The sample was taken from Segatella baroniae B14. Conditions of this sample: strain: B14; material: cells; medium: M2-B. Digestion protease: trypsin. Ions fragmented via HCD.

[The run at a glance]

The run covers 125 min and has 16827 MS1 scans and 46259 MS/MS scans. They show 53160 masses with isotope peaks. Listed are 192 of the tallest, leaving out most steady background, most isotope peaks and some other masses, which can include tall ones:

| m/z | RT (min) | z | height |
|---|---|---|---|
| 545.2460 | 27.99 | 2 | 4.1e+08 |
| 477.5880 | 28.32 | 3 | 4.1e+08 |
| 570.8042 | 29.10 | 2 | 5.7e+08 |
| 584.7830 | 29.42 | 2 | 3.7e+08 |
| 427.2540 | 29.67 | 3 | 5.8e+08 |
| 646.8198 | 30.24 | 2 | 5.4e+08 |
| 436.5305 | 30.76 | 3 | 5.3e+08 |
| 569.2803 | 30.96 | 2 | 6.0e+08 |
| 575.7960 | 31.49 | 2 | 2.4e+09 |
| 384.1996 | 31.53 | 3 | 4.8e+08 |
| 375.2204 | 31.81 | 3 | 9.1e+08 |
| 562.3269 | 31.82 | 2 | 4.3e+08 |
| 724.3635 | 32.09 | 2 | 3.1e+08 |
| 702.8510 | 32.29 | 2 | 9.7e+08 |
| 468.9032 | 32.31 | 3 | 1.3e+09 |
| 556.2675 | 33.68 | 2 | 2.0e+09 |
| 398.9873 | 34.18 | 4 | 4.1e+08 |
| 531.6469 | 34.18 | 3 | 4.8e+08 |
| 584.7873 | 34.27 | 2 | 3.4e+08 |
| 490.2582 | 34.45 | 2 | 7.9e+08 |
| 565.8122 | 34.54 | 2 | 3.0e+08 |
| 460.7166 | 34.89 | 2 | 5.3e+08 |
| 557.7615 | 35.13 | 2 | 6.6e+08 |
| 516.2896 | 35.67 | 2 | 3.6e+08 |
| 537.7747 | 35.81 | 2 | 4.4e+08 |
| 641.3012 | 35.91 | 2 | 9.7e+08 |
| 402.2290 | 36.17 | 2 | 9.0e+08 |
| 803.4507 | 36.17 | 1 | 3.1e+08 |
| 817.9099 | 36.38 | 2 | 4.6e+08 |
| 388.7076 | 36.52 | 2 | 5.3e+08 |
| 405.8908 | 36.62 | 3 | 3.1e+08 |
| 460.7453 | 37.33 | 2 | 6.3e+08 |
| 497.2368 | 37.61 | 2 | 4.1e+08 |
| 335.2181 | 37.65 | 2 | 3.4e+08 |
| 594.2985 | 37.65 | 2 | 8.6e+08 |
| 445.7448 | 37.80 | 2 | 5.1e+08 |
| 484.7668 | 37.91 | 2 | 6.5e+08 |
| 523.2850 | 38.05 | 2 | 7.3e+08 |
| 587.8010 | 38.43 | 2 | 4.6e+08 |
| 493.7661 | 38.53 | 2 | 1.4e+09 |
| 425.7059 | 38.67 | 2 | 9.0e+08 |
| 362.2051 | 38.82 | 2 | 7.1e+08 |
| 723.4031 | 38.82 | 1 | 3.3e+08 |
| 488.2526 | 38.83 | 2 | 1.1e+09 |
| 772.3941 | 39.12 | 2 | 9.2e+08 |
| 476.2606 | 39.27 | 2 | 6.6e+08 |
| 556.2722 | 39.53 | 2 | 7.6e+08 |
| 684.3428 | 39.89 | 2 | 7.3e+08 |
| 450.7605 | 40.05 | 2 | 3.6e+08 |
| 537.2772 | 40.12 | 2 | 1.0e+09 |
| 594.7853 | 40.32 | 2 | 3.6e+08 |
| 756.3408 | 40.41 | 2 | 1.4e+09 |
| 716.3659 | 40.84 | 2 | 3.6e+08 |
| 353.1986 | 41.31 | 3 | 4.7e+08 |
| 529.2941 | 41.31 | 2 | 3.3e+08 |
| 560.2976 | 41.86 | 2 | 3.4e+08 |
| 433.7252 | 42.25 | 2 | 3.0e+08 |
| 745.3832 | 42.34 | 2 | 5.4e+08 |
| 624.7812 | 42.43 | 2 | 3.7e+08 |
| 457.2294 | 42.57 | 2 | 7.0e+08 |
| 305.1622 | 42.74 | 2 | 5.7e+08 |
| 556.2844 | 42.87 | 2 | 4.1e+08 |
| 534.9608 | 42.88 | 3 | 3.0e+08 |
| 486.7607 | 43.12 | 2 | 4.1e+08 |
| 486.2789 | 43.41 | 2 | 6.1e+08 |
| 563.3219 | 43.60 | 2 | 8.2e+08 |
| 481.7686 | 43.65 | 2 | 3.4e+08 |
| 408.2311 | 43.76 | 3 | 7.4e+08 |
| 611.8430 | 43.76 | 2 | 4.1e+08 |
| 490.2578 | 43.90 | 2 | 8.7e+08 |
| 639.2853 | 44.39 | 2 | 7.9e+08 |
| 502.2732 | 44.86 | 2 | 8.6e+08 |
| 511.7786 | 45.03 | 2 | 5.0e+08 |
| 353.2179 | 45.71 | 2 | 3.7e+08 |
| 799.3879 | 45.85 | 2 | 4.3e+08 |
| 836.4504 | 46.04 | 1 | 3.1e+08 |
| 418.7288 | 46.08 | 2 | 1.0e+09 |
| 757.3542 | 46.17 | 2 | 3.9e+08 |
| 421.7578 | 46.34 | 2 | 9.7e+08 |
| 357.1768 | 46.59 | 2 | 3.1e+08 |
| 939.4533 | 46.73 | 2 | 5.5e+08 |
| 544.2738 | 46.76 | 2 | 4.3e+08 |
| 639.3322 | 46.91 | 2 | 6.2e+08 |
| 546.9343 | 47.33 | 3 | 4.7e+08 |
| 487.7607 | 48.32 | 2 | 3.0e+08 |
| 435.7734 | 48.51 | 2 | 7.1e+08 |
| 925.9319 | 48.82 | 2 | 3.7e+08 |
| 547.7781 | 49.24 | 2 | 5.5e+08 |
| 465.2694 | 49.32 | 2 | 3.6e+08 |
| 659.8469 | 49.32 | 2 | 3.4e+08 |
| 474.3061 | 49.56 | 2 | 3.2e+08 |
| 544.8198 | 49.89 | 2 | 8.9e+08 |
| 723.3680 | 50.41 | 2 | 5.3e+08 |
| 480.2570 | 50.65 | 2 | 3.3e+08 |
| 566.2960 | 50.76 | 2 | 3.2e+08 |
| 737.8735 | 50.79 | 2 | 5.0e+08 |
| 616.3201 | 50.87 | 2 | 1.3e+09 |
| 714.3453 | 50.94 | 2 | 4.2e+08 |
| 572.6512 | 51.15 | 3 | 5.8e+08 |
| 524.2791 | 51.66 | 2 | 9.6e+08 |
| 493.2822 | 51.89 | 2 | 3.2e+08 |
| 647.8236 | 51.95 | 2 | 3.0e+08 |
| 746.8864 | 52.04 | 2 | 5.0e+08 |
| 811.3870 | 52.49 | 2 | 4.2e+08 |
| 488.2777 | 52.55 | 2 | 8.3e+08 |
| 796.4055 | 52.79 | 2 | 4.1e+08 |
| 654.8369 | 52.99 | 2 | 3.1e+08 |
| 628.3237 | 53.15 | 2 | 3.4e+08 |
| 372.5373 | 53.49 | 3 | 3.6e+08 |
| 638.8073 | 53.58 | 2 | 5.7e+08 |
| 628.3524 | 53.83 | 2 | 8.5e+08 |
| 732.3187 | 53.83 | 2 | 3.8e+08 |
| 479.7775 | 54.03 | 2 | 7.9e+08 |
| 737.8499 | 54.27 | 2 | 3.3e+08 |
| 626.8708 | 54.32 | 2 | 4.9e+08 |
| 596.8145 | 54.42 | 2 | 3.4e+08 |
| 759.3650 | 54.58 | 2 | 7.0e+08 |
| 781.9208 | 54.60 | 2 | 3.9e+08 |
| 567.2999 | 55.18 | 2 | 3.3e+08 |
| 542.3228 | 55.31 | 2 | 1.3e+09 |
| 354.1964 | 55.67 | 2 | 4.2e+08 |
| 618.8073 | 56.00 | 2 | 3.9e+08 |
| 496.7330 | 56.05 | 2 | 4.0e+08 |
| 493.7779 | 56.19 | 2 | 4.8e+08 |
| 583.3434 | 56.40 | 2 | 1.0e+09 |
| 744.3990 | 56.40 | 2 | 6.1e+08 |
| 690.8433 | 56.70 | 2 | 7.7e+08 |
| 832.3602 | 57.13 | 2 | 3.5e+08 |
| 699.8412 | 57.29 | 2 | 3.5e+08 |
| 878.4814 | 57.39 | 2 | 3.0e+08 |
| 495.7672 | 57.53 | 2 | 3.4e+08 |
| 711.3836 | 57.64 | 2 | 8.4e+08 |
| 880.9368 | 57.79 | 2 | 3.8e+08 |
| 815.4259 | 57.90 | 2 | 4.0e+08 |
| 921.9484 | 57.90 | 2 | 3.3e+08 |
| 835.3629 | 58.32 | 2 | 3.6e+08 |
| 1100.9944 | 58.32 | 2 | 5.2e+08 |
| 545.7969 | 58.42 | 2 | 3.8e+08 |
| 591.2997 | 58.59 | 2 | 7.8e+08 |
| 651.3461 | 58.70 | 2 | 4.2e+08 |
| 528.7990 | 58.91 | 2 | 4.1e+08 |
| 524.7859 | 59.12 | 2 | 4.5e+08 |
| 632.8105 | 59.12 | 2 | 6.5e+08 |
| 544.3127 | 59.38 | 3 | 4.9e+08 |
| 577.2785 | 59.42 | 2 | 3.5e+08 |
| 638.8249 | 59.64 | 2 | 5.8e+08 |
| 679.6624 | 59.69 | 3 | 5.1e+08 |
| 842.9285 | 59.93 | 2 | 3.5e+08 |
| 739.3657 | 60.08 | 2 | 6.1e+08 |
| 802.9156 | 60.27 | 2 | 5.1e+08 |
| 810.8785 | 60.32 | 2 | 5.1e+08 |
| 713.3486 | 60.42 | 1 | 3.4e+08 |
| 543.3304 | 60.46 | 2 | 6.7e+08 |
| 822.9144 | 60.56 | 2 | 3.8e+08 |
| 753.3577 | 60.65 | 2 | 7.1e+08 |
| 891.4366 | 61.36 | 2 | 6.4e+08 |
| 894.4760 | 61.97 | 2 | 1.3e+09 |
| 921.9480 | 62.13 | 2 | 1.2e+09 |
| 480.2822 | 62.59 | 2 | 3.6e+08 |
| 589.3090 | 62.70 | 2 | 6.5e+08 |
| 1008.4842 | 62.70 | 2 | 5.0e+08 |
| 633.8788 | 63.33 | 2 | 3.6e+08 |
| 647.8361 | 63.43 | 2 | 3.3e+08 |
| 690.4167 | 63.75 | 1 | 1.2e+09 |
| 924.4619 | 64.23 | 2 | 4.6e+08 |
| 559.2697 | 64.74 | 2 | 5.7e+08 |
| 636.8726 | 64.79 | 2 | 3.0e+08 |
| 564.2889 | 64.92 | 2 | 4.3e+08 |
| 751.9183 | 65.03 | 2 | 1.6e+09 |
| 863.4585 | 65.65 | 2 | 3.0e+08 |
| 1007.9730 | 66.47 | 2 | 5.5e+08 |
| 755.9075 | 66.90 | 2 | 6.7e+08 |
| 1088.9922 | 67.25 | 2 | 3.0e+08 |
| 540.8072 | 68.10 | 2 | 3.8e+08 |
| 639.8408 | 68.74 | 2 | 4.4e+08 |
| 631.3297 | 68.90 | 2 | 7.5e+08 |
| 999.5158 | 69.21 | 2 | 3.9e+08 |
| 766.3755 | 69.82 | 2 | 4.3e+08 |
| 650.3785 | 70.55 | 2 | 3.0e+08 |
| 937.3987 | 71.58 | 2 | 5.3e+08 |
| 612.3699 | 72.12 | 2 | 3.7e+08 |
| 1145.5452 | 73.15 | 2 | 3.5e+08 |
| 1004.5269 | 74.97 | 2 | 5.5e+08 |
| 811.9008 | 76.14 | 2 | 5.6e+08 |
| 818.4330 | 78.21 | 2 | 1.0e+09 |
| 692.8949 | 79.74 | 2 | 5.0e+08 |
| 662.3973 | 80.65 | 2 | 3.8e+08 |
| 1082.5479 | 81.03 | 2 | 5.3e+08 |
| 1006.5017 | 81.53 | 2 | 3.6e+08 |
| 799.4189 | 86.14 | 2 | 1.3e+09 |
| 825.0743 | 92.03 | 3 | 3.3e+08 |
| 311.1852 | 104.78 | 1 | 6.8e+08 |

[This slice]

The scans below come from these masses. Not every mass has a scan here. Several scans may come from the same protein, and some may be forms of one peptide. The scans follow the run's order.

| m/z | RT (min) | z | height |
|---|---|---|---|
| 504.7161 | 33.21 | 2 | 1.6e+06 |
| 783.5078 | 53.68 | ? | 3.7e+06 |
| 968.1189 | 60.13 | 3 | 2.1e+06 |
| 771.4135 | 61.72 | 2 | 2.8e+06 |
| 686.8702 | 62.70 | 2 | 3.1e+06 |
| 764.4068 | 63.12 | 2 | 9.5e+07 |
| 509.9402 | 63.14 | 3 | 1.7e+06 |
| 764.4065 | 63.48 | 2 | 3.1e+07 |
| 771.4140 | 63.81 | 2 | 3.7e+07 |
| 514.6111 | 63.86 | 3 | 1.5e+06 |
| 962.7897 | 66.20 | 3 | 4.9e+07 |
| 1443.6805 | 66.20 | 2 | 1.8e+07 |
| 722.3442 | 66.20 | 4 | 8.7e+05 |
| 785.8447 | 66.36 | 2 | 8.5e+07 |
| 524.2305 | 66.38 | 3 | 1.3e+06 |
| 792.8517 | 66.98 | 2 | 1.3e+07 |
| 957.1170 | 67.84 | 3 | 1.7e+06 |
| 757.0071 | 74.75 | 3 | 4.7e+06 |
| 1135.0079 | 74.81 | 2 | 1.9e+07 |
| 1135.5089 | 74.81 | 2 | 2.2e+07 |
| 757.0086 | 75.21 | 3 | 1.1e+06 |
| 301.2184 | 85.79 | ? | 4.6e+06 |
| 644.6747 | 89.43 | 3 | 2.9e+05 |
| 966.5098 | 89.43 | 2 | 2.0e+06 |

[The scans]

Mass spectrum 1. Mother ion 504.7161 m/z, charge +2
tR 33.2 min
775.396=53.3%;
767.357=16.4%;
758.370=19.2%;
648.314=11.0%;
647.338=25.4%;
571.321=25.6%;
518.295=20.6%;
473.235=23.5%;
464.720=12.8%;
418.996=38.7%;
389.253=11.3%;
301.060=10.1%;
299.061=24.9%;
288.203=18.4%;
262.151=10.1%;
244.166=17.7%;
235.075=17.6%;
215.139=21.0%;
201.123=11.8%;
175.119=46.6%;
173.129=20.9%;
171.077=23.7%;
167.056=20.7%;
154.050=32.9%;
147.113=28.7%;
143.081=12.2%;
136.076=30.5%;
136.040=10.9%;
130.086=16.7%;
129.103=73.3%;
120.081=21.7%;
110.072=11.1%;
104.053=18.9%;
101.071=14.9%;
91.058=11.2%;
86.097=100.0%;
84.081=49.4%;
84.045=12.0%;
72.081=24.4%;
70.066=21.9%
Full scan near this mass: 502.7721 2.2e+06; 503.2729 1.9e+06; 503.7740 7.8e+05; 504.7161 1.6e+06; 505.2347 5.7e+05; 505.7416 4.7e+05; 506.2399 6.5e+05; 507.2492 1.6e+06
What each peak is: 72.081 [imm V], 84.045 [imm E-H2O], 104.053 [imm M], 175.119 [y1], 648.314 [y5]
First choice: MNDMNVER
Conf.: 90%

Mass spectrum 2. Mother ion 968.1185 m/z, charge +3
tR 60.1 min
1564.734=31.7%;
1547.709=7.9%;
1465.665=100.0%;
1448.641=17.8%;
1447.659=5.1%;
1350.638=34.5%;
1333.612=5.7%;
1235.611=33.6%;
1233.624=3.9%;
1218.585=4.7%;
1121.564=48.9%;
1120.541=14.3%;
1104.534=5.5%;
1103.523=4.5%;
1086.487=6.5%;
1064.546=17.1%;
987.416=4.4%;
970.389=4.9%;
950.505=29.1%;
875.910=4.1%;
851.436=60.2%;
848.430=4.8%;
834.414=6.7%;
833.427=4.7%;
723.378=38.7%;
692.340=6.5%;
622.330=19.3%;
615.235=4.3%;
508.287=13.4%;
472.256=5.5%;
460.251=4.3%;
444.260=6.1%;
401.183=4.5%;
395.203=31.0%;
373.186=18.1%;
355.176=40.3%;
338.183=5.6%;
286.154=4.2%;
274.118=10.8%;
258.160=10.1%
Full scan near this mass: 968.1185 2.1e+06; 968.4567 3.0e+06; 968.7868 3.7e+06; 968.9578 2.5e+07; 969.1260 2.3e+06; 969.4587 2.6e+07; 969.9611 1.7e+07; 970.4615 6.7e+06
What each peak is: 460.251 [y5], 692.340 [y7], 848.430 [y9], 1103.523 [y12-NH3], 1104.534 [y12-NH3 M+1], 1120.541 [y12], 1233.624 [y13]
First choice: IIQSDDTSLSGNYM[Oxidation]QIGNTGVTMAANGK
Conf.: 60%
Likely co-fragmented peptide: VSWVDDNGNVQTNLGYR (2+, m/z 968.96): 338.183 [y2], 373.186 [b3], 395.203 [y3], 472.256 [b4], 508.287 [y4], 622.330 [y5], 723.378 [y6], 851.436 [y7], 950.505 [y8], 987.416 [b9], 1064.546 [y9], 1086.487 [b10], 1121.564 [y10], 1235.611 [y11], 1350.638 [y12], 1465.665 [y13], 1564.734 [y14]

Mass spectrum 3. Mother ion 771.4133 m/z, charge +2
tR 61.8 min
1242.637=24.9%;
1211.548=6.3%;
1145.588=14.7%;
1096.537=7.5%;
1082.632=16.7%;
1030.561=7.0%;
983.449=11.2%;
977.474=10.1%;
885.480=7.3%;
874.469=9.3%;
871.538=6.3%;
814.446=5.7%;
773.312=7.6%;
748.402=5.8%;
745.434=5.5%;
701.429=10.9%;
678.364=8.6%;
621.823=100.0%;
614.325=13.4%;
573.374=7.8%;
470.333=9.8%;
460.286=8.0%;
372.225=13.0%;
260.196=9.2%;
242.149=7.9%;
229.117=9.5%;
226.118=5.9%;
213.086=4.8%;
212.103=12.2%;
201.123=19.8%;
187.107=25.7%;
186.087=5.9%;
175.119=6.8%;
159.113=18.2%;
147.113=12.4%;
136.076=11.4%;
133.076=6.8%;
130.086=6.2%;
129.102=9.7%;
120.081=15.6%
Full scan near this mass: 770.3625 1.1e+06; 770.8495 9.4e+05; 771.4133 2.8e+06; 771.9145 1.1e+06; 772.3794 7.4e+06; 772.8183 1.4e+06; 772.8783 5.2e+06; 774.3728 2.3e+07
What each peak is: 129.102 [y1-H2O], 130.086 [y1-NH3], 147.113 [y1], 159.113 [a2], 187.107 [b2], 201.123 [VE-CO internal], 213.086 [PD internal], 229.117 [VE internal], 260.196 [y2], 470.333 [y4], 621.823 [y11(2+)], 678.364 [y12(2+)], 874.469 [y7], 1030.561 [y9], 1145.588 [y10], 1242.637 [y11]
First choice: SVLPDGVEC[Propionamide]TPIIK
Conf.: 70%

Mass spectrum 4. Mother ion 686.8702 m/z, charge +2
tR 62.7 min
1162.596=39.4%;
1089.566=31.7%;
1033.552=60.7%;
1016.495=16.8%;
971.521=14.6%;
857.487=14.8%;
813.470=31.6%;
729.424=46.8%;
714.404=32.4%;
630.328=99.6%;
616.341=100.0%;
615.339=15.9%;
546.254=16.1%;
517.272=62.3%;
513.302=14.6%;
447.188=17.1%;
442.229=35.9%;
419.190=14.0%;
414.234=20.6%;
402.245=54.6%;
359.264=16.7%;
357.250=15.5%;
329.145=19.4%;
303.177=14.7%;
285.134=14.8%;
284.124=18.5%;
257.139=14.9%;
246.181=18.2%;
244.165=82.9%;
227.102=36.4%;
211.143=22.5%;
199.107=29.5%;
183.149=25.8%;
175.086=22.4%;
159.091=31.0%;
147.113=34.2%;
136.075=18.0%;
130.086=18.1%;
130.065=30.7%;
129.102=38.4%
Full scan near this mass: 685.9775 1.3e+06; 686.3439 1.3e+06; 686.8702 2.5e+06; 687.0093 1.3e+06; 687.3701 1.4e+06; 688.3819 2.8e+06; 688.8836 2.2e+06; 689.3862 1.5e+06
What each peak is: 129.102 [y1-H2O], 130.086 [y1-NH3], 136.075 [imm Y], 147.113 [y1], 183.149 [a2], 199.107 [PE-CO internal], 211.143 [b2], 227.102 [PE internal], 244.165 [y2], 284.124 [PEG internal], 357.250 [y3], 447.188 [PEGY internal], 546.254 [PEGYV internal], 615.339 [y5], 630.328 [y11(2+)], 714.404 [y6], 813.470 [y7], 1016.495 [b9], 1033.552 [y9], 1162.596 [y10]
First choice: LPEGYVVEELPK
Conf.: 99%

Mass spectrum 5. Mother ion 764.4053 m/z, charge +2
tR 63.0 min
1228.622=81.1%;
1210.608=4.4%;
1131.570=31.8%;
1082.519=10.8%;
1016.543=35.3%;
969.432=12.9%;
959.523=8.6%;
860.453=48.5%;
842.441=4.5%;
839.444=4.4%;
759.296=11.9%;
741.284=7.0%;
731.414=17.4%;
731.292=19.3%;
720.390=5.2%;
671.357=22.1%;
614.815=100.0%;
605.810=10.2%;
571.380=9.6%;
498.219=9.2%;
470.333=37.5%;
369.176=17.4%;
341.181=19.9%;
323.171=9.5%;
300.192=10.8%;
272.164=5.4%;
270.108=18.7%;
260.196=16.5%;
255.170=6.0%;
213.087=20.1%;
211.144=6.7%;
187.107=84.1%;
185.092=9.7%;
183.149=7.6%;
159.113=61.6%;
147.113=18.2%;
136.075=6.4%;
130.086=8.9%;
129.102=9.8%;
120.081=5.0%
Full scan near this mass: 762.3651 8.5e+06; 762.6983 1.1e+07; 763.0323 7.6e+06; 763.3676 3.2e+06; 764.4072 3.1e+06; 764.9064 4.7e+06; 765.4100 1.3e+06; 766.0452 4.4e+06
What each peak is: 129.102 [y1-H2O], 130.086 [y1-NH3], 147.113 [y1], 159.113 [a2], 183.149 [LP-CO internal], 185.092 [PD-CO internal], 187.107 [b2], 211.144 [LP internal], 213.087 [PD internal], 260.196 [y2], 270.108 [PDG internal], 300.192 [b3], 369.176 [PDGV internal], 470.333 [y4], 498.219 [PDGVE internal], 571.380 [y5], 605.810 [y11-H2O(2+)], 614.815 [y11(2+)], 671.357 [y12(2+)], 731.414 [y6], 842.441 [y7-H2O], 860.453 [y7], 959.523 [y8], 1016.543 [y9], 1131.570 [y10], 1210.608 [y11-H2O], 1228.622 [y11]
First choice: SVLPDGVEC[Carbamidomethyl]TPIIK
Conf.: 99%

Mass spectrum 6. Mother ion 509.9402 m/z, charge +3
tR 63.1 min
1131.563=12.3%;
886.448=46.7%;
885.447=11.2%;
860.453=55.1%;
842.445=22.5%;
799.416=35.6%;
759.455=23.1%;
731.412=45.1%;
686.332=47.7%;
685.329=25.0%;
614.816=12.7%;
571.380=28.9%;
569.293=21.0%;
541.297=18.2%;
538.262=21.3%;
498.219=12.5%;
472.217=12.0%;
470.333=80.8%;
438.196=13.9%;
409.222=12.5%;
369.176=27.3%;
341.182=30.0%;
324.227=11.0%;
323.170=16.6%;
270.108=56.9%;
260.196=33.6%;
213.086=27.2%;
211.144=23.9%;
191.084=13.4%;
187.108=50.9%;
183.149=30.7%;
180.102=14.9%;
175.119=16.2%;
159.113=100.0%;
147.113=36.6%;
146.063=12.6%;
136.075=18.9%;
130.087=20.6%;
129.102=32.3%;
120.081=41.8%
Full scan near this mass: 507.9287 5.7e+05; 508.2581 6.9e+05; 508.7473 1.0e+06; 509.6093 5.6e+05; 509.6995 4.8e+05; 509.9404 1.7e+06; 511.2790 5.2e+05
The same neutral mass as scan 5, at another charge and at about the same time. Shared peaks include that scan's y1, y2, y4, y5, y6, y7, y10 and y11(2+).
What each peak is: 129.102 [y1-H2O], 130.087 [y1-NH3], 147.113 [y1], 159.113 [a2], 183.149 [LP-CO internal], 187.108 [b2], 211.144 [LP internal], 213.086 [PD internal], 260.196 [y2], 270.108 [PDG internal], 324.227 [PII internal], 369.176 [PDGV internal], 470.333 [y4], 498.219 [PDGVE internal], 541.297 [a6], 569.293 [b6], 571.380 [y5], 614.816 [y11(2+)], 731.412 [y6], 842.445 [y7-H2O], 860.453 [y7], 1131.563 [y10]
First choice: SVLPDGVEC[Carbamidomethyl]TPIIK
Conf.: 99%

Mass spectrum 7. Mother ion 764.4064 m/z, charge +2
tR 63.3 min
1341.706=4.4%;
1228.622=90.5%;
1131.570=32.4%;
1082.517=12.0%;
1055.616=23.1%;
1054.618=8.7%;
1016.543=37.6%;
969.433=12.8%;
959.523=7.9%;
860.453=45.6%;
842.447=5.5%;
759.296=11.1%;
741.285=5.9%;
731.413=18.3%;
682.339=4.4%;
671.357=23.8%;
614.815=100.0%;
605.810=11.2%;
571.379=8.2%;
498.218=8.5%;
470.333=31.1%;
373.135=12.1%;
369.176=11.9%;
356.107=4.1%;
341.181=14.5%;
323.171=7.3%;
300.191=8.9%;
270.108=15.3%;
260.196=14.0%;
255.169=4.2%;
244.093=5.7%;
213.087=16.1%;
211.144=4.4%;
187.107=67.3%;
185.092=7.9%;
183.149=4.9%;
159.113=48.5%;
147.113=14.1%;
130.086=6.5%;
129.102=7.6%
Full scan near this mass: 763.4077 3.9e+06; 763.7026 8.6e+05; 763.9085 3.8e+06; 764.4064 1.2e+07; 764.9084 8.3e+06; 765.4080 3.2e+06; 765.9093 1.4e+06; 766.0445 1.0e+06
Same neutral mass as scan 6, at another charge and at about the same time. Recurring here: scan 6's y1, y2, y4, y5, y6, y7, y10 and y11(2+).
What each peak is: 129.102 [y1-H2O], 130.086 [y1-NH3], 147.113 [y1], 159.113 [a2], 183.149 [LP-CO internal], 185.092 [PD-CO internal], 187.107 [b2], 211.144 [LP internal], 213.087 [PD internal], 260.196 [y2], 270.108 [PDG internal], 300.191 [b3], 369.176 [PDGV internal], 470.333 [y4], 498.218 [PDGVE internal], 571.379 [y5], 605.810 [y11-H2O(2+)], 614.815 [y11(2+)], 671.357 [y12(2+)], 731.413 [y6], 842.447 [y7-H2O], 860.453 [y7], 959.523 [y8], 1016.543 [y9], 1131.570 [y10], 1228.622 [y11], 1341.706 [y12]
First choice: SVLPDGVEC[Carbamidomethyl]TPIIK
Conf.: 99%

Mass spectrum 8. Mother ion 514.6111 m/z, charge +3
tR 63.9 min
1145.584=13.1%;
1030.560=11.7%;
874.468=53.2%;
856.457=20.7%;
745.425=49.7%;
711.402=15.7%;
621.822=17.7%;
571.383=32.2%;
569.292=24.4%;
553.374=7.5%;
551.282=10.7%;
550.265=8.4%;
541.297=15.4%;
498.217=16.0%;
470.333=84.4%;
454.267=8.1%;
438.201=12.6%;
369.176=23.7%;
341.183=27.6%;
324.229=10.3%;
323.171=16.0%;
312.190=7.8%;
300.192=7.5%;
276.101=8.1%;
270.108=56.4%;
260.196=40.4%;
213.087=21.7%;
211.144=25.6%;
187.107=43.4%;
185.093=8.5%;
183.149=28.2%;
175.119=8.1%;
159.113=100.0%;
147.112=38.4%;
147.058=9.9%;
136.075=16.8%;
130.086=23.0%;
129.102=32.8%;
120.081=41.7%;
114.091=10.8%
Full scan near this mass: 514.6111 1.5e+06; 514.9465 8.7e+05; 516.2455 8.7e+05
Relative to scan 6, the neutral mass is about 14.01 Da heavier. Recurring here: that scan's b2, b6, y1, y2, y4 and y5. Moved by the same mass, divided by the ion's charge: scan 6's y6 to 745.425, y7 to 874.468, y10 to 1145.584, y11(2+) to 621.822.
What each peak is: 129.102 [y1-H2O], 130.086 [y1-NH3], 147.112 [y1], 159.113 [a2], 183.149 [LP-CO internal], 185.093 [PD-CO internal], 187.107 [b2], 211.144 [LP internal], 213.087 [PD internal], 260.196 [y2], 270.108 [PDG internal], 276.101 [C[Propionamide]T internal], 300.192 [b3], 312.190 [TPI internal], 324.229 [PII internal], 369.176 [PDGV internal], 470.333 [y4], 498.217 [PDGVE internal], 541.297 [a6], 551.282 [b6-H2O], 553.374 [y5-H2O], 569.292 [b6], 571.383 [y5], 621.822 [y11(2+)], 745.425 [y6], 856.457 [y7-H2O], 874.468 [y7], 1030.560 [y9], 1145.584 [y10]
First choice: SVLPDGVEC[Propionamide]TPIIK
Conf.: 90%

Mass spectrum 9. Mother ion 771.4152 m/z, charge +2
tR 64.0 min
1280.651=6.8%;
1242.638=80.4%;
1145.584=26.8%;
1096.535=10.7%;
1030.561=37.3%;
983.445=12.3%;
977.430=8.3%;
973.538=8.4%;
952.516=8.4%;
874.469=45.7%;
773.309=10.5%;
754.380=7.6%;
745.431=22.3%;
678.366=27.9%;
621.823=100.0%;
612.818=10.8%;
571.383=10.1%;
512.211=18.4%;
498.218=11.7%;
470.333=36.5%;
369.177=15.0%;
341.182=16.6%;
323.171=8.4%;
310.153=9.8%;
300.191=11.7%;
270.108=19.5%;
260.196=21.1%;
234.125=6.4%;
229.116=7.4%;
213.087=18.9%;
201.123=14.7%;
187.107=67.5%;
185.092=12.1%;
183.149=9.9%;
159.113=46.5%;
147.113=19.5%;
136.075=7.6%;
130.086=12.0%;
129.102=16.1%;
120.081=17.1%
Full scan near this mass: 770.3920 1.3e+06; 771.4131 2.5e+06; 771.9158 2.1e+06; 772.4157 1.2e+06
Same neutral mass as scan 8, at another charge and at about the same time. Recurring here: that scan's y2, y4, y5, y6, y7, y9, y10 and y11(2+).
What each peak is: 129.102 [y1-H2O], 130.086 [y1-NH3], 147.113 [y1], 159.113 [a2], 185.092 [PD-CO internal], 187.107 [b2], 201.123 [VE-CO internal], 213.087 [PD internal], 229.116 [VE internal], 260.196 [y2], 270.108 [PDG internal], 300.191 [b3], 369.177 [PDGV internal], 470.333 [y4], 498.218 [PDGVE internal], 571.383 [y5], 612.818 [y11-H2O(2+)], 621.823 [y11(2+)], 678.366 [y12(2+)], 745.431 [y6], 874.469 [y7], 973.538 [y8], 1030.561 [y9], 1145.584 [y10], 1242.638 [y11]
First choice: SVLPDGVEC[Propionamide]TPIIK
Conf.: 90%

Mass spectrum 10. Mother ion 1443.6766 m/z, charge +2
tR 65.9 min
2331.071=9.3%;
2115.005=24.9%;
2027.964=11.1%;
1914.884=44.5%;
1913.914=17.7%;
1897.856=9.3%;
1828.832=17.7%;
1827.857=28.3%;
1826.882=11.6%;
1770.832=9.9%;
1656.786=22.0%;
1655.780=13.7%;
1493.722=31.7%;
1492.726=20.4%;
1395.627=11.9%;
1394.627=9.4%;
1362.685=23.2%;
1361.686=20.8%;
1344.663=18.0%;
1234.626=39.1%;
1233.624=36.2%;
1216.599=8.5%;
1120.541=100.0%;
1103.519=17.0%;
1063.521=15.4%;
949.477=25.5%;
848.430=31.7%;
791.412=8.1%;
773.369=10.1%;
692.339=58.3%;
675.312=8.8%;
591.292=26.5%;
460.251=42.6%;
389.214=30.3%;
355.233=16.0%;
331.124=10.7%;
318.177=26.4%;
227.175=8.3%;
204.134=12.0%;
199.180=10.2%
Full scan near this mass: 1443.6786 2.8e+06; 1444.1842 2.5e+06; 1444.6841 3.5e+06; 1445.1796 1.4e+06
What each peak is: 199.180 [a2], 204.134 [y2], 227.175 [b2], 318.177 [y3], 331.124 [QSD internal], 355.233 [b3], 389.214 [y4], 460.251 [y5], 591.292 [y6], 675.312 [y7-NH3], 692.339 [y7], 773.369 [b7], 791.412 [y8], 848.430 [y9], 949.477 [y10], 1063.521 [y11], 1103.519 [y12-NH3], 1120.541 [y12], 1216.599 [y13-NH3], 1233.624 [y13], 1234.626 [y13 M+1], 1344.663 [y14-NH3], 1361.686 [y14], 1362.685 [y14 M+1], 1492.726 [y15], 1493.722 [y15 M+1], 1655.780 [y16], 1656.786 [y16 M+1]
First choice: IIQSDDTSLSGNYMQIGNTGVTMAANGK
Conf.: 99%

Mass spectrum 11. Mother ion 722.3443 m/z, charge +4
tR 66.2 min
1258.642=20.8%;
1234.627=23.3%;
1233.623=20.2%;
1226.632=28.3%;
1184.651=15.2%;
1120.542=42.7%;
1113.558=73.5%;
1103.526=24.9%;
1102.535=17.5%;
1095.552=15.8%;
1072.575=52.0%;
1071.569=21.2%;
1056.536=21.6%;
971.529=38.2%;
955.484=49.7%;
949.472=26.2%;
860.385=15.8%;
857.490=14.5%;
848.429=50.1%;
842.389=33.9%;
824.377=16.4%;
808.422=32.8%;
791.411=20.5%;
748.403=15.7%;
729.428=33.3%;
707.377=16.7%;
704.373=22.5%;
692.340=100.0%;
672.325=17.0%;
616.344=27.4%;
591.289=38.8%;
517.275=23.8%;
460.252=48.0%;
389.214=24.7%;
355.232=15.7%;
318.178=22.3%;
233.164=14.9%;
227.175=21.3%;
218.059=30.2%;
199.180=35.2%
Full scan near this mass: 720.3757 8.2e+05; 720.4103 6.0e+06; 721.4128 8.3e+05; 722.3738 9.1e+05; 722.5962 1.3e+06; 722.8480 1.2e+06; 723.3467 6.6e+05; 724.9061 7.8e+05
Same neutral mass as scan 10, at another charge and at about the same time. Shared peaks include scan 10's y5, y6, y7, y8, y9, y10, y12 and y13.
What each peak is: 199.180 [a2], 227.175 [b2], 318.178 [y3], 355.232 [b3], 389.214 [y4], 460.252 [y5], 591.289 [y6], 672.325 [b6], 692.340 [y7], 791.411 [y8], 842.389 [b8-H2O], 848.429 [y9], 949.472 [y10], 955.484 [b9-H2O], 1102.535 [y12-H2O], 1103.526 [y12-NH3], 1120.542 [y12], 1233.623 [y13], 1234.627 [y13 M+1]
First choice: IIQSDDTSLSGNYMQIGNTGVTMAANGK
Conf.: 99%

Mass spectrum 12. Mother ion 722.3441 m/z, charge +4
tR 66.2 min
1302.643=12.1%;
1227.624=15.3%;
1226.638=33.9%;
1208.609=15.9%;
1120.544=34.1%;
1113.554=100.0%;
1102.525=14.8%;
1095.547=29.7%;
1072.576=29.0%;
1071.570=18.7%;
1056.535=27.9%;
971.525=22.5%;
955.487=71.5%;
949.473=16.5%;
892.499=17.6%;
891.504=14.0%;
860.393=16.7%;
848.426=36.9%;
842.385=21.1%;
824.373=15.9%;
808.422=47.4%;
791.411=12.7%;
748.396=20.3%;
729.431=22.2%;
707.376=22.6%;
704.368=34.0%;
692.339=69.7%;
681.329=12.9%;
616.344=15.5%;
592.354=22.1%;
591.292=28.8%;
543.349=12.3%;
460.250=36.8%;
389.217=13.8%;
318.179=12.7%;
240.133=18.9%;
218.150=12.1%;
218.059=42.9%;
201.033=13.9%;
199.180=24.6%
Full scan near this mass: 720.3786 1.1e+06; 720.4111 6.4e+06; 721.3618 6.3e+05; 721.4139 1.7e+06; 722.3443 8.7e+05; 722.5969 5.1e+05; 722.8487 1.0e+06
Same precursor as scan 11 and at about the same time. The peaks in common include that scan's y4, y5, y6, y7, y8, y9, y10 and y12.
What each peak is: 199.180 [a2], 318.179 [y3], 389.217 [y4], 460.250 [y5], 591.292 [y6], 692.339 [y7], 791.411 [y8], 842.385 [b8-H2O], 848.426 [y9], 860.393 [b8], 949.473 [y10], 955.487 [b9-H2O], 1102.525 [y12-H2O], 1120.544 [y12]
First choice: IIQSDDTSLSGNYMQIGNTGVTMAANGK
Conf.: 90%

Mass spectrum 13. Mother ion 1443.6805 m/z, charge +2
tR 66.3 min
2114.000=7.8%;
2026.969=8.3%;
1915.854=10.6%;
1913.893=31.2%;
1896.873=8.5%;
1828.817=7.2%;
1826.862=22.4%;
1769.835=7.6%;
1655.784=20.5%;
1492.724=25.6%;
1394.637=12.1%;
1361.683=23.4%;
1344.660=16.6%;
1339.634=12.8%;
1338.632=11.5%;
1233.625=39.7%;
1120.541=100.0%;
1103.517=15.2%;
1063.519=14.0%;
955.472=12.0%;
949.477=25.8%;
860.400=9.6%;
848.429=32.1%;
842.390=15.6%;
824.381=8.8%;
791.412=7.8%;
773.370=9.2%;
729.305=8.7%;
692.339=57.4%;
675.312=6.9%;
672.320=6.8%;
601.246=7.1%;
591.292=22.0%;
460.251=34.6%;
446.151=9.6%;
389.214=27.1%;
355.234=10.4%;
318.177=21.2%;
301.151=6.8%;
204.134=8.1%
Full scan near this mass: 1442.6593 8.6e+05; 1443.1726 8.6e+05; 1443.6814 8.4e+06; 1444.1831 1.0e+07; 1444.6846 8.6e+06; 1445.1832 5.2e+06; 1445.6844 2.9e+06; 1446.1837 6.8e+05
Same neutral mass as scan 12, in a different charge state and at about the same time. Recurring here: scan 12's y4, y5, y6, y7, y8, y9, y10 and y12.
What each peak is: 204.134 [y2], 301.151 [y3-NH3], 318.177 [y3], 355.234 [b3], 389.214 [y4], 446.151 [QSDD internal], 460.251 [y5], 591.292 [y6], 672.320 [b6], 675.312 [y7-NH3], 692.339 [y7], 773.370 [b7], 791.412 [y8], 842.390 [b8-H2O], 848.429 [y9], 860.400 [b8], 949.477 [y10], 955.472 [b9-H2O], 1063.519 [y11], 1103.517 [y12-NH3], 1120.541 [y12], 1233.625 [y13], 1344.660 [y14-NH3], 1361.683 [y14], 1394.637 [b13], 1492.724 [y15], 1655.784 [y16], 1769.835 [y17], 1826.862 [y18], 1896.873 [y19-NH3], 1913.893 [y19], 2026.969 [y20], 2114.000 [y21]
First choice: IIQSDDTSLSGNYMQIGNTGVTMAANGK
Conf.: 99%

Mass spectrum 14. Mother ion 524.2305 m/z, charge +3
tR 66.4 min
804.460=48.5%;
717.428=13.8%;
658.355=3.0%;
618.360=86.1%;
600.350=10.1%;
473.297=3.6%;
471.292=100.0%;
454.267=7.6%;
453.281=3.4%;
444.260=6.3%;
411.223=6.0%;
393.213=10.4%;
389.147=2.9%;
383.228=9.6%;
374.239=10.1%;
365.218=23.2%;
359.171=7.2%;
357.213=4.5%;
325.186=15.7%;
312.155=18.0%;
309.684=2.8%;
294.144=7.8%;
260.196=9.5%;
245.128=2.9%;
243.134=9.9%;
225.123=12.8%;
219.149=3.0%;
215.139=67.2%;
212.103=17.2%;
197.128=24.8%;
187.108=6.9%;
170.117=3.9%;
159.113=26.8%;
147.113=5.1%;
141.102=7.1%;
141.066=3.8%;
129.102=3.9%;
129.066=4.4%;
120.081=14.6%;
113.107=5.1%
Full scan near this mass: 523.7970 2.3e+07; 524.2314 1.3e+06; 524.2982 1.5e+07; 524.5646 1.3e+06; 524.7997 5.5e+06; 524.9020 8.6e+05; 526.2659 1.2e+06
What each peak is: 120.081 [imm F], 129.102 [y1-H2O], 147.113 [y1], 389.147 [b3]
First choice: LC[Carbamidomethyl]DVADFSDWTNK
Conf.: 60%
Likely co-fragmented peptide: ELSVFPNLK (2+, m/z 523.80): 243.134 [b2], 260.196 [y2], 374.239 [y3], 471.292 [y4], 618.360 [y5], 717.428 [y6], 804.460 [y7]

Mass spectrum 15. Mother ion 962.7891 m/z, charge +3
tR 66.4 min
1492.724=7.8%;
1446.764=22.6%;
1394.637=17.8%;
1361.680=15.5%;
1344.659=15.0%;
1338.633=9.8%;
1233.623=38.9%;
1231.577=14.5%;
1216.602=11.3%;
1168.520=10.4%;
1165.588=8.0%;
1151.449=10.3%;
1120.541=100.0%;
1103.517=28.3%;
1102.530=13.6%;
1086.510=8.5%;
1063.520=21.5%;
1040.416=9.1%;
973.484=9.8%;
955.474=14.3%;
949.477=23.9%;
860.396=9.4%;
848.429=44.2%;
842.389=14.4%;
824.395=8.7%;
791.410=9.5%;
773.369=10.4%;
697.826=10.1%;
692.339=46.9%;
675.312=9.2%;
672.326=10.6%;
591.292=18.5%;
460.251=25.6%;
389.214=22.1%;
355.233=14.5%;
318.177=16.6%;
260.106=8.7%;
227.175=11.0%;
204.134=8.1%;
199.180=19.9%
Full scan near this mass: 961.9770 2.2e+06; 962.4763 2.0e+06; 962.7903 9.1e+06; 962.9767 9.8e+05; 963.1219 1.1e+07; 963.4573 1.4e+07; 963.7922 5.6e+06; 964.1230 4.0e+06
The same neutral mass as scan 13, in a different charge state and at about the same time. The peaks in common include scan 13's y8, y9, y10, y11, y12, y13, y14 and y15.
What each peak is: 199.180 [a2], 204.134 [y2], 227.175 [b2], 260.106 [MQ internal], 318.177 [y3], 355.233 [b3], 389.214 [y4], 460.251 [y5], 591.292 [y6], 672.326 [b6], 675.312 [y7-NH3], 692.339 [y7], 773.369 [b7], 791.410 [y8], 842.389 [b8-H2O], 848.429 [y9], 860.396 [b8], 949.477 [y10], 955.474 [b9-H2O], 973.484 [b9], 1063.520 [y11], 1102.530 [y12-H2O], 1103.517 [y12-NH3], 1120.541 [y12], 1216.602 [y13-NH3], 1231.577 [b12], 1233.623 [y13], 1344.659 [y14-NH3], 1361.680 [y14], 1394.637 [b13], 1492.724 [y15]
First choice: IIQSDDTSLSGNYMQIGNTGVTMAANGK
Conf.: 99%

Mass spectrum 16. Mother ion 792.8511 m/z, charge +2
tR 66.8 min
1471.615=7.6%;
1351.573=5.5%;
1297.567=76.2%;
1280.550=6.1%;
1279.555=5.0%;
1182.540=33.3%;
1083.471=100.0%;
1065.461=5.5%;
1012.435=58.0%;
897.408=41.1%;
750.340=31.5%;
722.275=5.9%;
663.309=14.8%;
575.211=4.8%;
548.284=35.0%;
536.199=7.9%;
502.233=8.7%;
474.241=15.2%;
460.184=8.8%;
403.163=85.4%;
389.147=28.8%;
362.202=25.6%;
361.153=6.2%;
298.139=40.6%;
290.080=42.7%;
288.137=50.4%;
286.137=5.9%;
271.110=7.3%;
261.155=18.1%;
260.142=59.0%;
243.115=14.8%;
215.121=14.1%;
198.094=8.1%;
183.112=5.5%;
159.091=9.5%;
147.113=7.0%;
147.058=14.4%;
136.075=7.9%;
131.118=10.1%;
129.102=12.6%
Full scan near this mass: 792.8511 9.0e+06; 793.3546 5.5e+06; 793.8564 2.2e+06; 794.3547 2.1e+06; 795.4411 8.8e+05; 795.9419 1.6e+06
What each peak is: 129.102 [y1-H2O], 147.113 [y1], 159.091 [imm W], 260.142 [a2], 261.155 [y2], 286.137 [DVA internal], 288.137 [b2], 290.080 [C[Propionamide]D internal], 362.202 [y3], 389.147 [C[Propionamide]DV internal], 403.163 [b3], 460.184 [C[Propionamide]DVA internal], 502.233 [b4], 548.284 [y4], 663.309 [y5], 750.340 [y6], 897.408 [y7], 1012.435 [y8], 1065.461 [y9-H2O], 1083.471 [y9], 1182.540 [y10], 1279.555 [y11-H2O], 1280.550 [y11-NH3], 1297.567 [y11], 1471.615 [y12]
First choice: LC[Propionamide]DVADFSDWTNK
Conf.: 90%

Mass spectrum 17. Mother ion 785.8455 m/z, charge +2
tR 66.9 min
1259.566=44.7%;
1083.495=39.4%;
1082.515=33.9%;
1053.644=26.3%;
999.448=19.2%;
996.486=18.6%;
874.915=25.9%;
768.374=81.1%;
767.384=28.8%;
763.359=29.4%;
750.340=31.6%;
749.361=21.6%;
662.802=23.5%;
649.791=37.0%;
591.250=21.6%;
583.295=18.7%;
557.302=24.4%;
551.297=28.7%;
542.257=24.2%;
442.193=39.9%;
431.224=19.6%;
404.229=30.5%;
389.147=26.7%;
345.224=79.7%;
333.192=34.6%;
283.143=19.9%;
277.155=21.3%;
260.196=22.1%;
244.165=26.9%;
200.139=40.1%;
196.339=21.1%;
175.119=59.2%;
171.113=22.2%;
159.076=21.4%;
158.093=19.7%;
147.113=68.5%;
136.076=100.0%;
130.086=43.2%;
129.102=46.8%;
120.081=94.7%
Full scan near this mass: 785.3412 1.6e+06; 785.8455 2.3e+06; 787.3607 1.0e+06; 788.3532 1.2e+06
Compared with scan 16, this peptide measures about 14.01 Da lighter. Recurring here: scan 16's y1, y6 and y9. Shifted by that mass: that scan's b3 to 389.147.
What each peak is: 120.081 [imm F], 129.102 [y1-H2O], 130.086 [y1-NH3], 147.113 [y1], 389.147 [b3], 750.340 [y6], 1083.495 [y9]
First choice: LC[Carbamidomethyl]DVADFSDWTNK
Conf.: 90%

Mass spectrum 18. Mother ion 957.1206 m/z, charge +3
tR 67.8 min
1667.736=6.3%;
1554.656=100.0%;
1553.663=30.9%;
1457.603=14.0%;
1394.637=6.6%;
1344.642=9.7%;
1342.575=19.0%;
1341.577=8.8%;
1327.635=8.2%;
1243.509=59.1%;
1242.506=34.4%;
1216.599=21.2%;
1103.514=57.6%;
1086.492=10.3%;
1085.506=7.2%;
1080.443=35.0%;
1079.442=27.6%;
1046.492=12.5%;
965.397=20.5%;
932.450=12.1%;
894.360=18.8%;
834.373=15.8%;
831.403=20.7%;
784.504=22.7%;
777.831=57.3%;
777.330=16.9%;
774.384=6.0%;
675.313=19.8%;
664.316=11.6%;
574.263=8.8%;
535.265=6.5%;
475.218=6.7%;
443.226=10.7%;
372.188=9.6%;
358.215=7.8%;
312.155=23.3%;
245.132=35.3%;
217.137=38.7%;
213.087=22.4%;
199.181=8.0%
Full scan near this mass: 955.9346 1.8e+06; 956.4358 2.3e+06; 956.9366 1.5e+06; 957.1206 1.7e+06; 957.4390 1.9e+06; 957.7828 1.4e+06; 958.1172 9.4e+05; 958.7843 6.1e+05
What each peak is: 199.181 [a2], 372.188 [y4], 443.226 [y5], 574.263 [y6], 664.316 [y14-NH3(2+)], 675.313 [y7], 774.384 [y8], 831.403 [y9], 932.450 [y10], 1046.492 [y11], 1085.506 [y12-H2O], 1086.492 [y12-NH3], 1103.514 [y12], 1216.599 [y13], 1327.635 [y14-NH3], 1394.637 [b13]
First choice: IIQSDDTSLSGNYMQIGNTGVTMAAN[Ammonia-loss]GK
Conf.: 40%

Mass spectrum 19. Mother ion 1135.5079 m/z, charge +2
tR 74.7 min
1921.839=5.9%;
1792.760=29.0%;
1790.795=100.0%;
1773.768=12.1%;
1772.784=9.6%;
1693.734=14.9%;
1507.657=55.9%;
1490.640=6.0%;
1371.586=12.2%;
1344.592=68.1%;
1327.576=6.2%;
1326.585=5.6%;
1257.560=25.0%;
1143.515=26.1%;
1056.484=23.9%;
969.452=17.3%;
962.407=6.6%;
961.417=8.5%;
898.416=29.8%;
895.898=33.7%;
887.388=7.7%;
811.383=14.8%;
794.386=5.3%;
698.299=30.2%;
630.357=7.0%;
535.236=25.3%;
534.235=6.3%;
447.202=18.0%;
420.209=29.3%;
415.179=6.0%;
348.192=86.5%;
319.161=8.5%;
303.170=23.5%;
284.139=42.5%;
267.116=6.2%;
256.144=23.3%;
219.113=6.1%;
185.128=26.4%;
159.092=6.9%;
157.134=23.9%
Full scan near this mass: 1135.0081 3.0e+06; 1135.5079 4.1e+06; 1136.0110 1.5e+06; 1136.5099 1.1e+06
What each peak is: 157.134 [a2], 159.092 [imm W], 185.128 [b2], 256.144 [PW-CO internal], 284.139 [PW internal], 319.161 [y3], 348.192 [b3], 415.179 [MPW internal], 420.209 [y4], 447.202 [PWY internal], 534.235 [PWYS internal], 535.236 [y5], 698.299 [y6], 811.383 [y7], 887.388 [y16-NH3(2+)], 895.898 [y16(2+)], 898.416 [y8], 961.417 [y17(2+)], 969.452 [y9], 1056.484 [y10], 1143.515 [y11], 1257.560 [y12], 1326.585 [y13-H2O], 1327.576 [y13-NH3], 1344.592 [y13], 1490.640 [y14-NH3], 1507.657 [y14], 1693.734 [y15], 1772.784 [y16-H2O], 1773.768 [y16-NH3], 1790.795 [y16], 1921.839 [y17]
First choice: AIYMPWYSNSSASLYDTGDK at M+1
Conf.: 99%

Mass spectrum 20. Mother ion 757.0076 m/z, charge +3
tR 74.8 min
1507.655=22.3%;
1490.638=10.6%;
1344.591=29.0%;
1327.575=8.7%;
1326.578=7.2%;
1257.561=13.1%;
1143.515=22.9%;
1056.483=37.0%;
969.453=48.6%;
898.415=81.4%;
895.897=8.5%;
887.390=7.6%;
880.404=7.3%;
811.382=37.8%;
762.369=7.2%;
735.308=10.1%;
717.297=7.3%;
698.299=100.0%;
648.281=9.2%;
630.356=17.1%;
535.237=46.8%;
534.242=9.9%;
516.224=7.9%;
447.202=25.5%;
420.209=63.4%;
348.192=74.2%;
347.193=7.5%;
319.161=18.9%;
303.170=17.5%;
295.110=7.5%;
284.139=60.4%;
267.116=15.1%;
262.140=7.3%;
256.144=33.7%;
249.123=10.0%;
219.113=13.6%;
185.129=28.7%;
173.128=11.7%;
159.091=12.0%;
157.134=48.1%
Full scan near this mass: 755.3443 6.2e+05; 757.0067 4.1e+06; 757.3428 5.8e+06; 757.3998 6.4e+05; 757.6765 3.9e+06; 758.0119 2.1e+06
What each peak is: 157.134 [a2], 159.091 [imm W], 185.129 [b2], 256.144 [PW-CO internal], 262.140 [y2], 267.116 [YM-CO internal], 284.139 [PW internal], 295.110 [YM internal], 319.161 [y3], 348.192 [b3], 420.209 [y4], 447.202 [PWY internal], 535.237 [y5], 648.281 [PWYSN internal], 698.299 [y6], 735.308 [PWYSNS internal], 762.369 [b6], 811.382 [y7], 880.404 [y8-H2O], 887.390 [y16-NH3(2+)], 895.897 [y16(2+)], 898.415 [y8], 969.453 [y9], 1056.483 [y10], 1143.515 [y11], 1257.561 [y12], 1326.578 [y13-H2O], 1327.575 [y13-NH3], 1344.591 [y13], 1490.638 [y14-NH3], 1507.655 [y14]
First choice: AIYMPWYSNSSASLYDTGDK
Conf.: 99%

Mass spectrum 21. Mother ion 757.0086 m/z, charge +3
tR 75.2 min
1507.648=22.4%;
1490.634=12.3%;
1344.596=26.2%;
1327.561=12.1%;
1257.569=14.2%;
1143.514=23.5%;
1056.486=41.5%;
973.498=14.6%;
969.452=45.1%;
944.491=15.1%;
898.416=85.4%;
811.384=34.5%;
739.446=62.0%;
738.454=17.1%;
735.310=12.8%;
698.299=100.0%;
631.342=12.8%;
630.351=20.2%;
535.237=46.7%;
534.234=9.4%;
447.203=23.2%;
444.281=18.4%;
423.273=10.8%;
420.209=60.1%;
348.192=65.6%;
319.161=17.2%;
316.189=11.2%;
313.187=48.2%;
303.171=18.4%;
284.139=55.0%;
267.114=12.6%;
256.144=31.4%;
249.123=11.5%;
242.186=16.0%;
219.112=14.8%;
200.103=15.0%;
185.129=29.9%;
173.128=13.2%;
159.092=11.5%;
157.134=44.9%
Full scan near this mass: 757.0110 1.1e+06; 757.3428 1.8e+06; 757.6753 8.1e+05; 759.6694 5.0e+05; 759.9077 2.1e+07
The same precursor as scan 20 and at about the same time. Shared peaks include scan 20's y7, y8, y9, y10, y11, y12, y13 and y14.
What each peak is: 157.134 [a2], 159.092 [imm W], 185.129 [b2], 256.144 [PW-CO internal], 284.139 [PW internal], 319.161 [y3], 348.192 [b3], 420.209 [y4], 447.203 [PWY internal], 534.234 [PWYS internal], 535.237 [y5], 698.299 [y6], 735.310 [PWYSNS internal], 811.384 [y7], 898.416 [y8], 969.452 [y9], 1056.486 [y10], 1143.514 [y11], 1257.569 [y12], 1327.561 [y13-NH3], 1344.596 [y13], 1490.634 [y14-NH3], 1507.648 [y14]
First choice: AIYMPWYSNSSASLYDTGDK
Conf.: 99%

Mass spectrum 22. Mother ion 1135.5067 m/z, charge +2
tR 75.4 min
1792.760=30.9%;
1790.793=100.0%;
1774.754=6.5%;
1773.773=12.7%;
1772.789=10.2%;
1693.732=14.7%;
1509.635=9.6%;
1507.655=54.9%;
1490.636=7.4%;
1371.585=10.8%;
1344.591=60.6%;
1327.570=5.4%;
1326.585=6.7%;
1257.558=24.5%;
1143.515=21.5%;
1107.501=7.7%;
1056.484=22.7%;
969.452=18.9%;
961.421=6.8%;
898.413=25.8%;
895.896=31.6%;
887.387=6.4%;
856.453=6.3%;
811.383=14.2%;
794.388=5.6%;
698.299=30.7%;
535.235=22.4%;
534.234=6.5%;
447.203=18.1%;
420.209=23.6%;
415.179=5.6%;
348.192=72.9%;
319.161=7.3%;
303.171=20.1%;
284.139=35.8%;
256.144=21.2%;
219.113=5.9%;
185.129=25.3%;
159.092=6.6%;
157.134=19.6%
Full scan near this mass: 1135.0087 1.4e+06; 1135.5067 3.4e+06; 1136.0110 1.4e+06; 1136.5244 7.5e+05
What each peak is: 157.134 [a2], 159.092 [imm W], 185.129 [b2], 256.144 [PW-CO internal], 284.139 [PW internal], 319.161 [y3], 348.192 [b3], 415.179 [MPW internal], 420.209 [y4], 447.203 [PWY internal], 534.234 [PWYS internal], 535.235 [y5], 698.299 [y6], 811.383 [y7], 887.387 [y16-NH3(2+)], 895.896 [y16(2+)], 898.413 [y8], 961.421 [y17(2+)], 969.452 [y9], 1056.484 [y10], 1143.515 [y11], 1257.558 [y12], 1326.585 [y13-H2O], 1327.570 [y13-NH3], 1344.591 [y13], 1490.636 [y14-NH3], 1507.655 [y14], 1693.732 [y15], 1772.789 [y16-H2O], 1773.773 [y16-NH3], 1790.793 [y16]
First choice: AIYMPWYSNSSASLYDTGDK at M+1
Conf.: 99%

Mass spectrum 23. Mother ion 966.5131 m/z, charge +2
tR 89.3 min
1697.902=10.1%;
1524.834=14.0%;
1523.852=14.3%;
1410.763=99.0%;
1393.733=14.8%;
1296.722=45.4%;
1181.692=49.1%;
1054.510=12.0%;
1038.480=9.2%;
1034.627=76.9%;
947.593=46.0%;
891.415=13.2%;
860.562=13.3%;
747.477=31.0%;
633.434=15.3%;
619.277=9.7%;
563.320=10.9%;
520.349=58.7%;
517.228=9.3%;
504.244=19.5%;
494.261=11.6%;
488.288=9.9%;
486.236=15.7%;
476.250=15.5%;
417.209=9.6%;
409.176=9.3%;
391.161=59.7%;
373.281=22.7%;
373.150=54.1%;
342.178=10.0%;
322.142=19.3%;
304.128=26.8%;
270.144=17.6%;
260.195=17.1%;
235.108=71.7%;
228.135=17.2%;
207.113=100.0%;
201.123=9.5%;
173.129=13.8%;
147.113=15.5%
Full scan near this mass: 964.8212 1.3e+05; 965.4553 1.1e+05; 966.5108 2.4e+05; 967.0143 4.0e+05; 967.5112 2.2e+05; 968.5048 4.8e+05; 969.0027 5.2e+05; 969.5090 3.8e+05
What each peak is: 147.113 [y1], 173.129 [SI-CO internal], 201.123 [SI internal], 207.113 [a2], 228.135 [IN internal], 235.108 [b2], 260.195 [y2], 304.128 [b3-H2O], 322.142 [b3], 373.281 [y3], 391.161 [b4-H2O], 409.176 [b4], 488.288 [LNIF internal], 504.244 [b5-H2O], 520.349 [y4], 619.277 [b6-NH3], 633.434 [y5], 747.477 [y6], 860.562 [y7], 947.593 [y8], 1034.627 [y9], 1181.692 [y10], 1296.722 [y11], 1393.733 [y12-NH3], 1410.763 [y12], 1523.852 [y13], 1697.902 [y15]
First choice: SFSSINDFSSLNIFLIK
Conf.: 99%

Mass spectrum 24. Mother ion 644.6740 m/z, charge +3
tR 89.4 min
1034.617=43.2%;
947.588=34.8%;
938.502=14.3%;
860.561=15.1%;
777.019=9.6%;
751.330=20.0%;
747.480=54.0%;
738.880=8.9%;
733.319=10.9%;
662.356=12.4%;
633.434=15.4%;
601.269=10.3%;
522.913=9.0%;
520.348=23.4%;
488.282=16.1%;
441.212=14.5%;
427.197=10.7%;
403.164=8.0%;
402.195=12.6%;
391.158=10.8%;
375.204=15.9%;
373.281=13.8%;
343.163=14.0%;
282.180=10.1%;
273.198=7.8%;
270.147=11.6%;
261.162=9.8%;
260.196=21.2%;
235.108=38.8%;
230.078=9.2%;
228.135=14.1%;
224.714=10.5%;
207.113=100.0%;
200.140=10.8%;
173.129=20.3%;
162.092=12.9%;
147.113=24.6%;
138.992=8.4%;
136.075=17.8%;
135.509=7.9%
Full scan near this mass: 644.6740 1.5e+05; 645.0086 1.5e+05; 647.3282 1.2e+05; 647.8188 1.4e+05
Same neutral mass as scan 23, in a different charge state and at about the same time. Recurring here: that scan's y2, y3, y4, y5, y6, y7, y8 and y9.
What each peak is: 147.113 [y1], 200.140 [IN-CO internal], 207.113 [a2], 228.135 [IN internal], 230.078 [ND internal], 235.108 [b2], 260.196 [y2], 261.162 [IF internal], 343.163 [IND internal], 373.281 [y3], 375.204 [NIF internal], 391.158 [b4-H2O], 402.195 [SSIN internal], 520.348 [y4], 633.434 [y5], 733.319 [b7-H2O], 747.480 [y6], 751.330 [b7], 860.561 [y7], 947.588 [y8], 1034.617 [y9]
First choice: SFSSINDFSSLNIFLIK
Conf.: 99%

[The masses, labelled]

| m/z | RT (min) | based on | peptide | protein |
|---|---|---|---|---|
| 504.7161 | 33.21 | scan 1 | MNDMNVER | DUF3857 domain-containing protein (D8DWN1) |
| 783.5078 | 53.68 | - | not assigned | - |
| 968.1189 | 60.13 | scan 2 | IIQSDDTSLSGNYM[Oxidation]QIGNTGVTMAANGK (uncertain) | Putative lipoprotein (D8DY16), if the peptide is right |
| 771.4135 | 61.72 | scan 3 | SVLPDGVEC[Propionamide]TPIIK (uncertain) | Putative lipoprotein (D8DY16), if the peptide is right |
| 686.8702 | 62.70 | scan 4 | LPEGYVVEELPK | DUF3857 domain-containing protein (D8DWN1) |
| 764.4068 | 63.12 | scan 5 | SVLPDGVEC[Carbamidomethyl]TPIIK | Putative lipoprotein (D8DY16) |
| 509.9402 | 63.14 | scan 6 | SVLPDGVEC[Carbamidomethyl]TPIIK | Putative lipoprotein (D8DY16) |
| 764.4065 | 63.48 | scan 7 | SVLPDGVEC[Carbamidomethyl]TPIIK | Putative lipoprotein (D8DY16) |
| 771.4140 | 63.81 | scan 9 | SVLPDGVEC[Propionamide]TPIIK | Putative lipoprotein (D8DY16) |
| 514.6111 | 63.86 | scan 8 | SVLPDGVEC[Propionamide]TPIIK | Putative lipoprotein (D8DY16) |
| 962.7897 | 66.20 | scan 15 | IIQSDDTSLSGNYMQIGNTGVTMAANGK | Putative lipoprotein (D8DY16) |
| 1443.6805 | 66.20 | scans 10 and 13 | IIQSDDTSLSGNYMQIGNTGVTMAANGK | Putative lipoprotein (D8DY16) |
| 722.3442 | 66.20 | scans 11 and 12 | IIQSDDTSLSGNYMQIGNTGVTMAANGK | Putative lipoprotein (D8DY16) |
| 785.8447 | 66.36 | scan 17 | LC[Carbamidomethyl]DVADFSDWTNK | Putative lipoprotein (D8DY16) |
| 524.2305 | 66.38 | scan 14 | LC[Carbamidomethyl]DVADFSDWTNK (uncertain) | Putative lipoprotein (D8DY16), if the peptide is right |
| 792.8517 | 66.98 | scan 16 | LC[Propionamide]DVADFSDWTNK | Putative lipoprotein (D8DY16) |
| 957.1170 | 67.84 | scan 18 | IIQSDDTSLSGNYMQIGNTGVTMAAN[Ammonia-loss]GK (only a guess) | Putative lipoprotein (D8DY16), if the peptide is right |
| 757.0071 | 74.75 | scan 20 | AIYMPWYSNSSASLYDTGDK | Putative lipoprotein (D8DY16) |
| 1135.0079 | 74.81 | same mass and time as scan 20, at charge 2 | AIYMPWYSNSSASLYDTGDK | Putative lipoprotein (D8DY16) |
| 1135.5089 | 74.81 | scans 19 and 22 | AIYMPWYSNSSASLYDTGDK at M+1 | Putative lipoprotein (D8DY16) |
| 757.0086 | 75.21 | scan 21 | AIYMPWYSNSSASLYDTGDK | Putative lipoprotein (D8DY16) |
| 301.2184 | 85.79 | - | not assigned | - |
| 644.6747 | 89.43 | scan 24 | SFSSINDFSSLNIFLIK | Putative lipoprotein (D8DY16) |
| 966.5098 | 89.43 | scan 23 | SFSSINDFSSLNIFLIK | Putative lipoprotein (D8DY16) |

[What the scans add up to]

- Scans 1 and 4: 2 peptides of DUF3857 domain-containing protein (PBR_2065, D8DWN1, Segatella baroniae). These scans cover residues 389-396 and 455-466 of its 532 residues.
- Scans 5, 6, 7, 8, 9, 10, 11, 12, 13, 15, 16, 17, 19, 20, 21, 22, 23 and 24: 5 peptides of Putative lipoprotein (PBR_0365, D8DY16, Segatella baroniae). These scans cover residues 246-273, 299-311, 372-391, 414-430 and 437-450 of its 460 residues. Scans 2, 3, 14 and 18 may belong here too.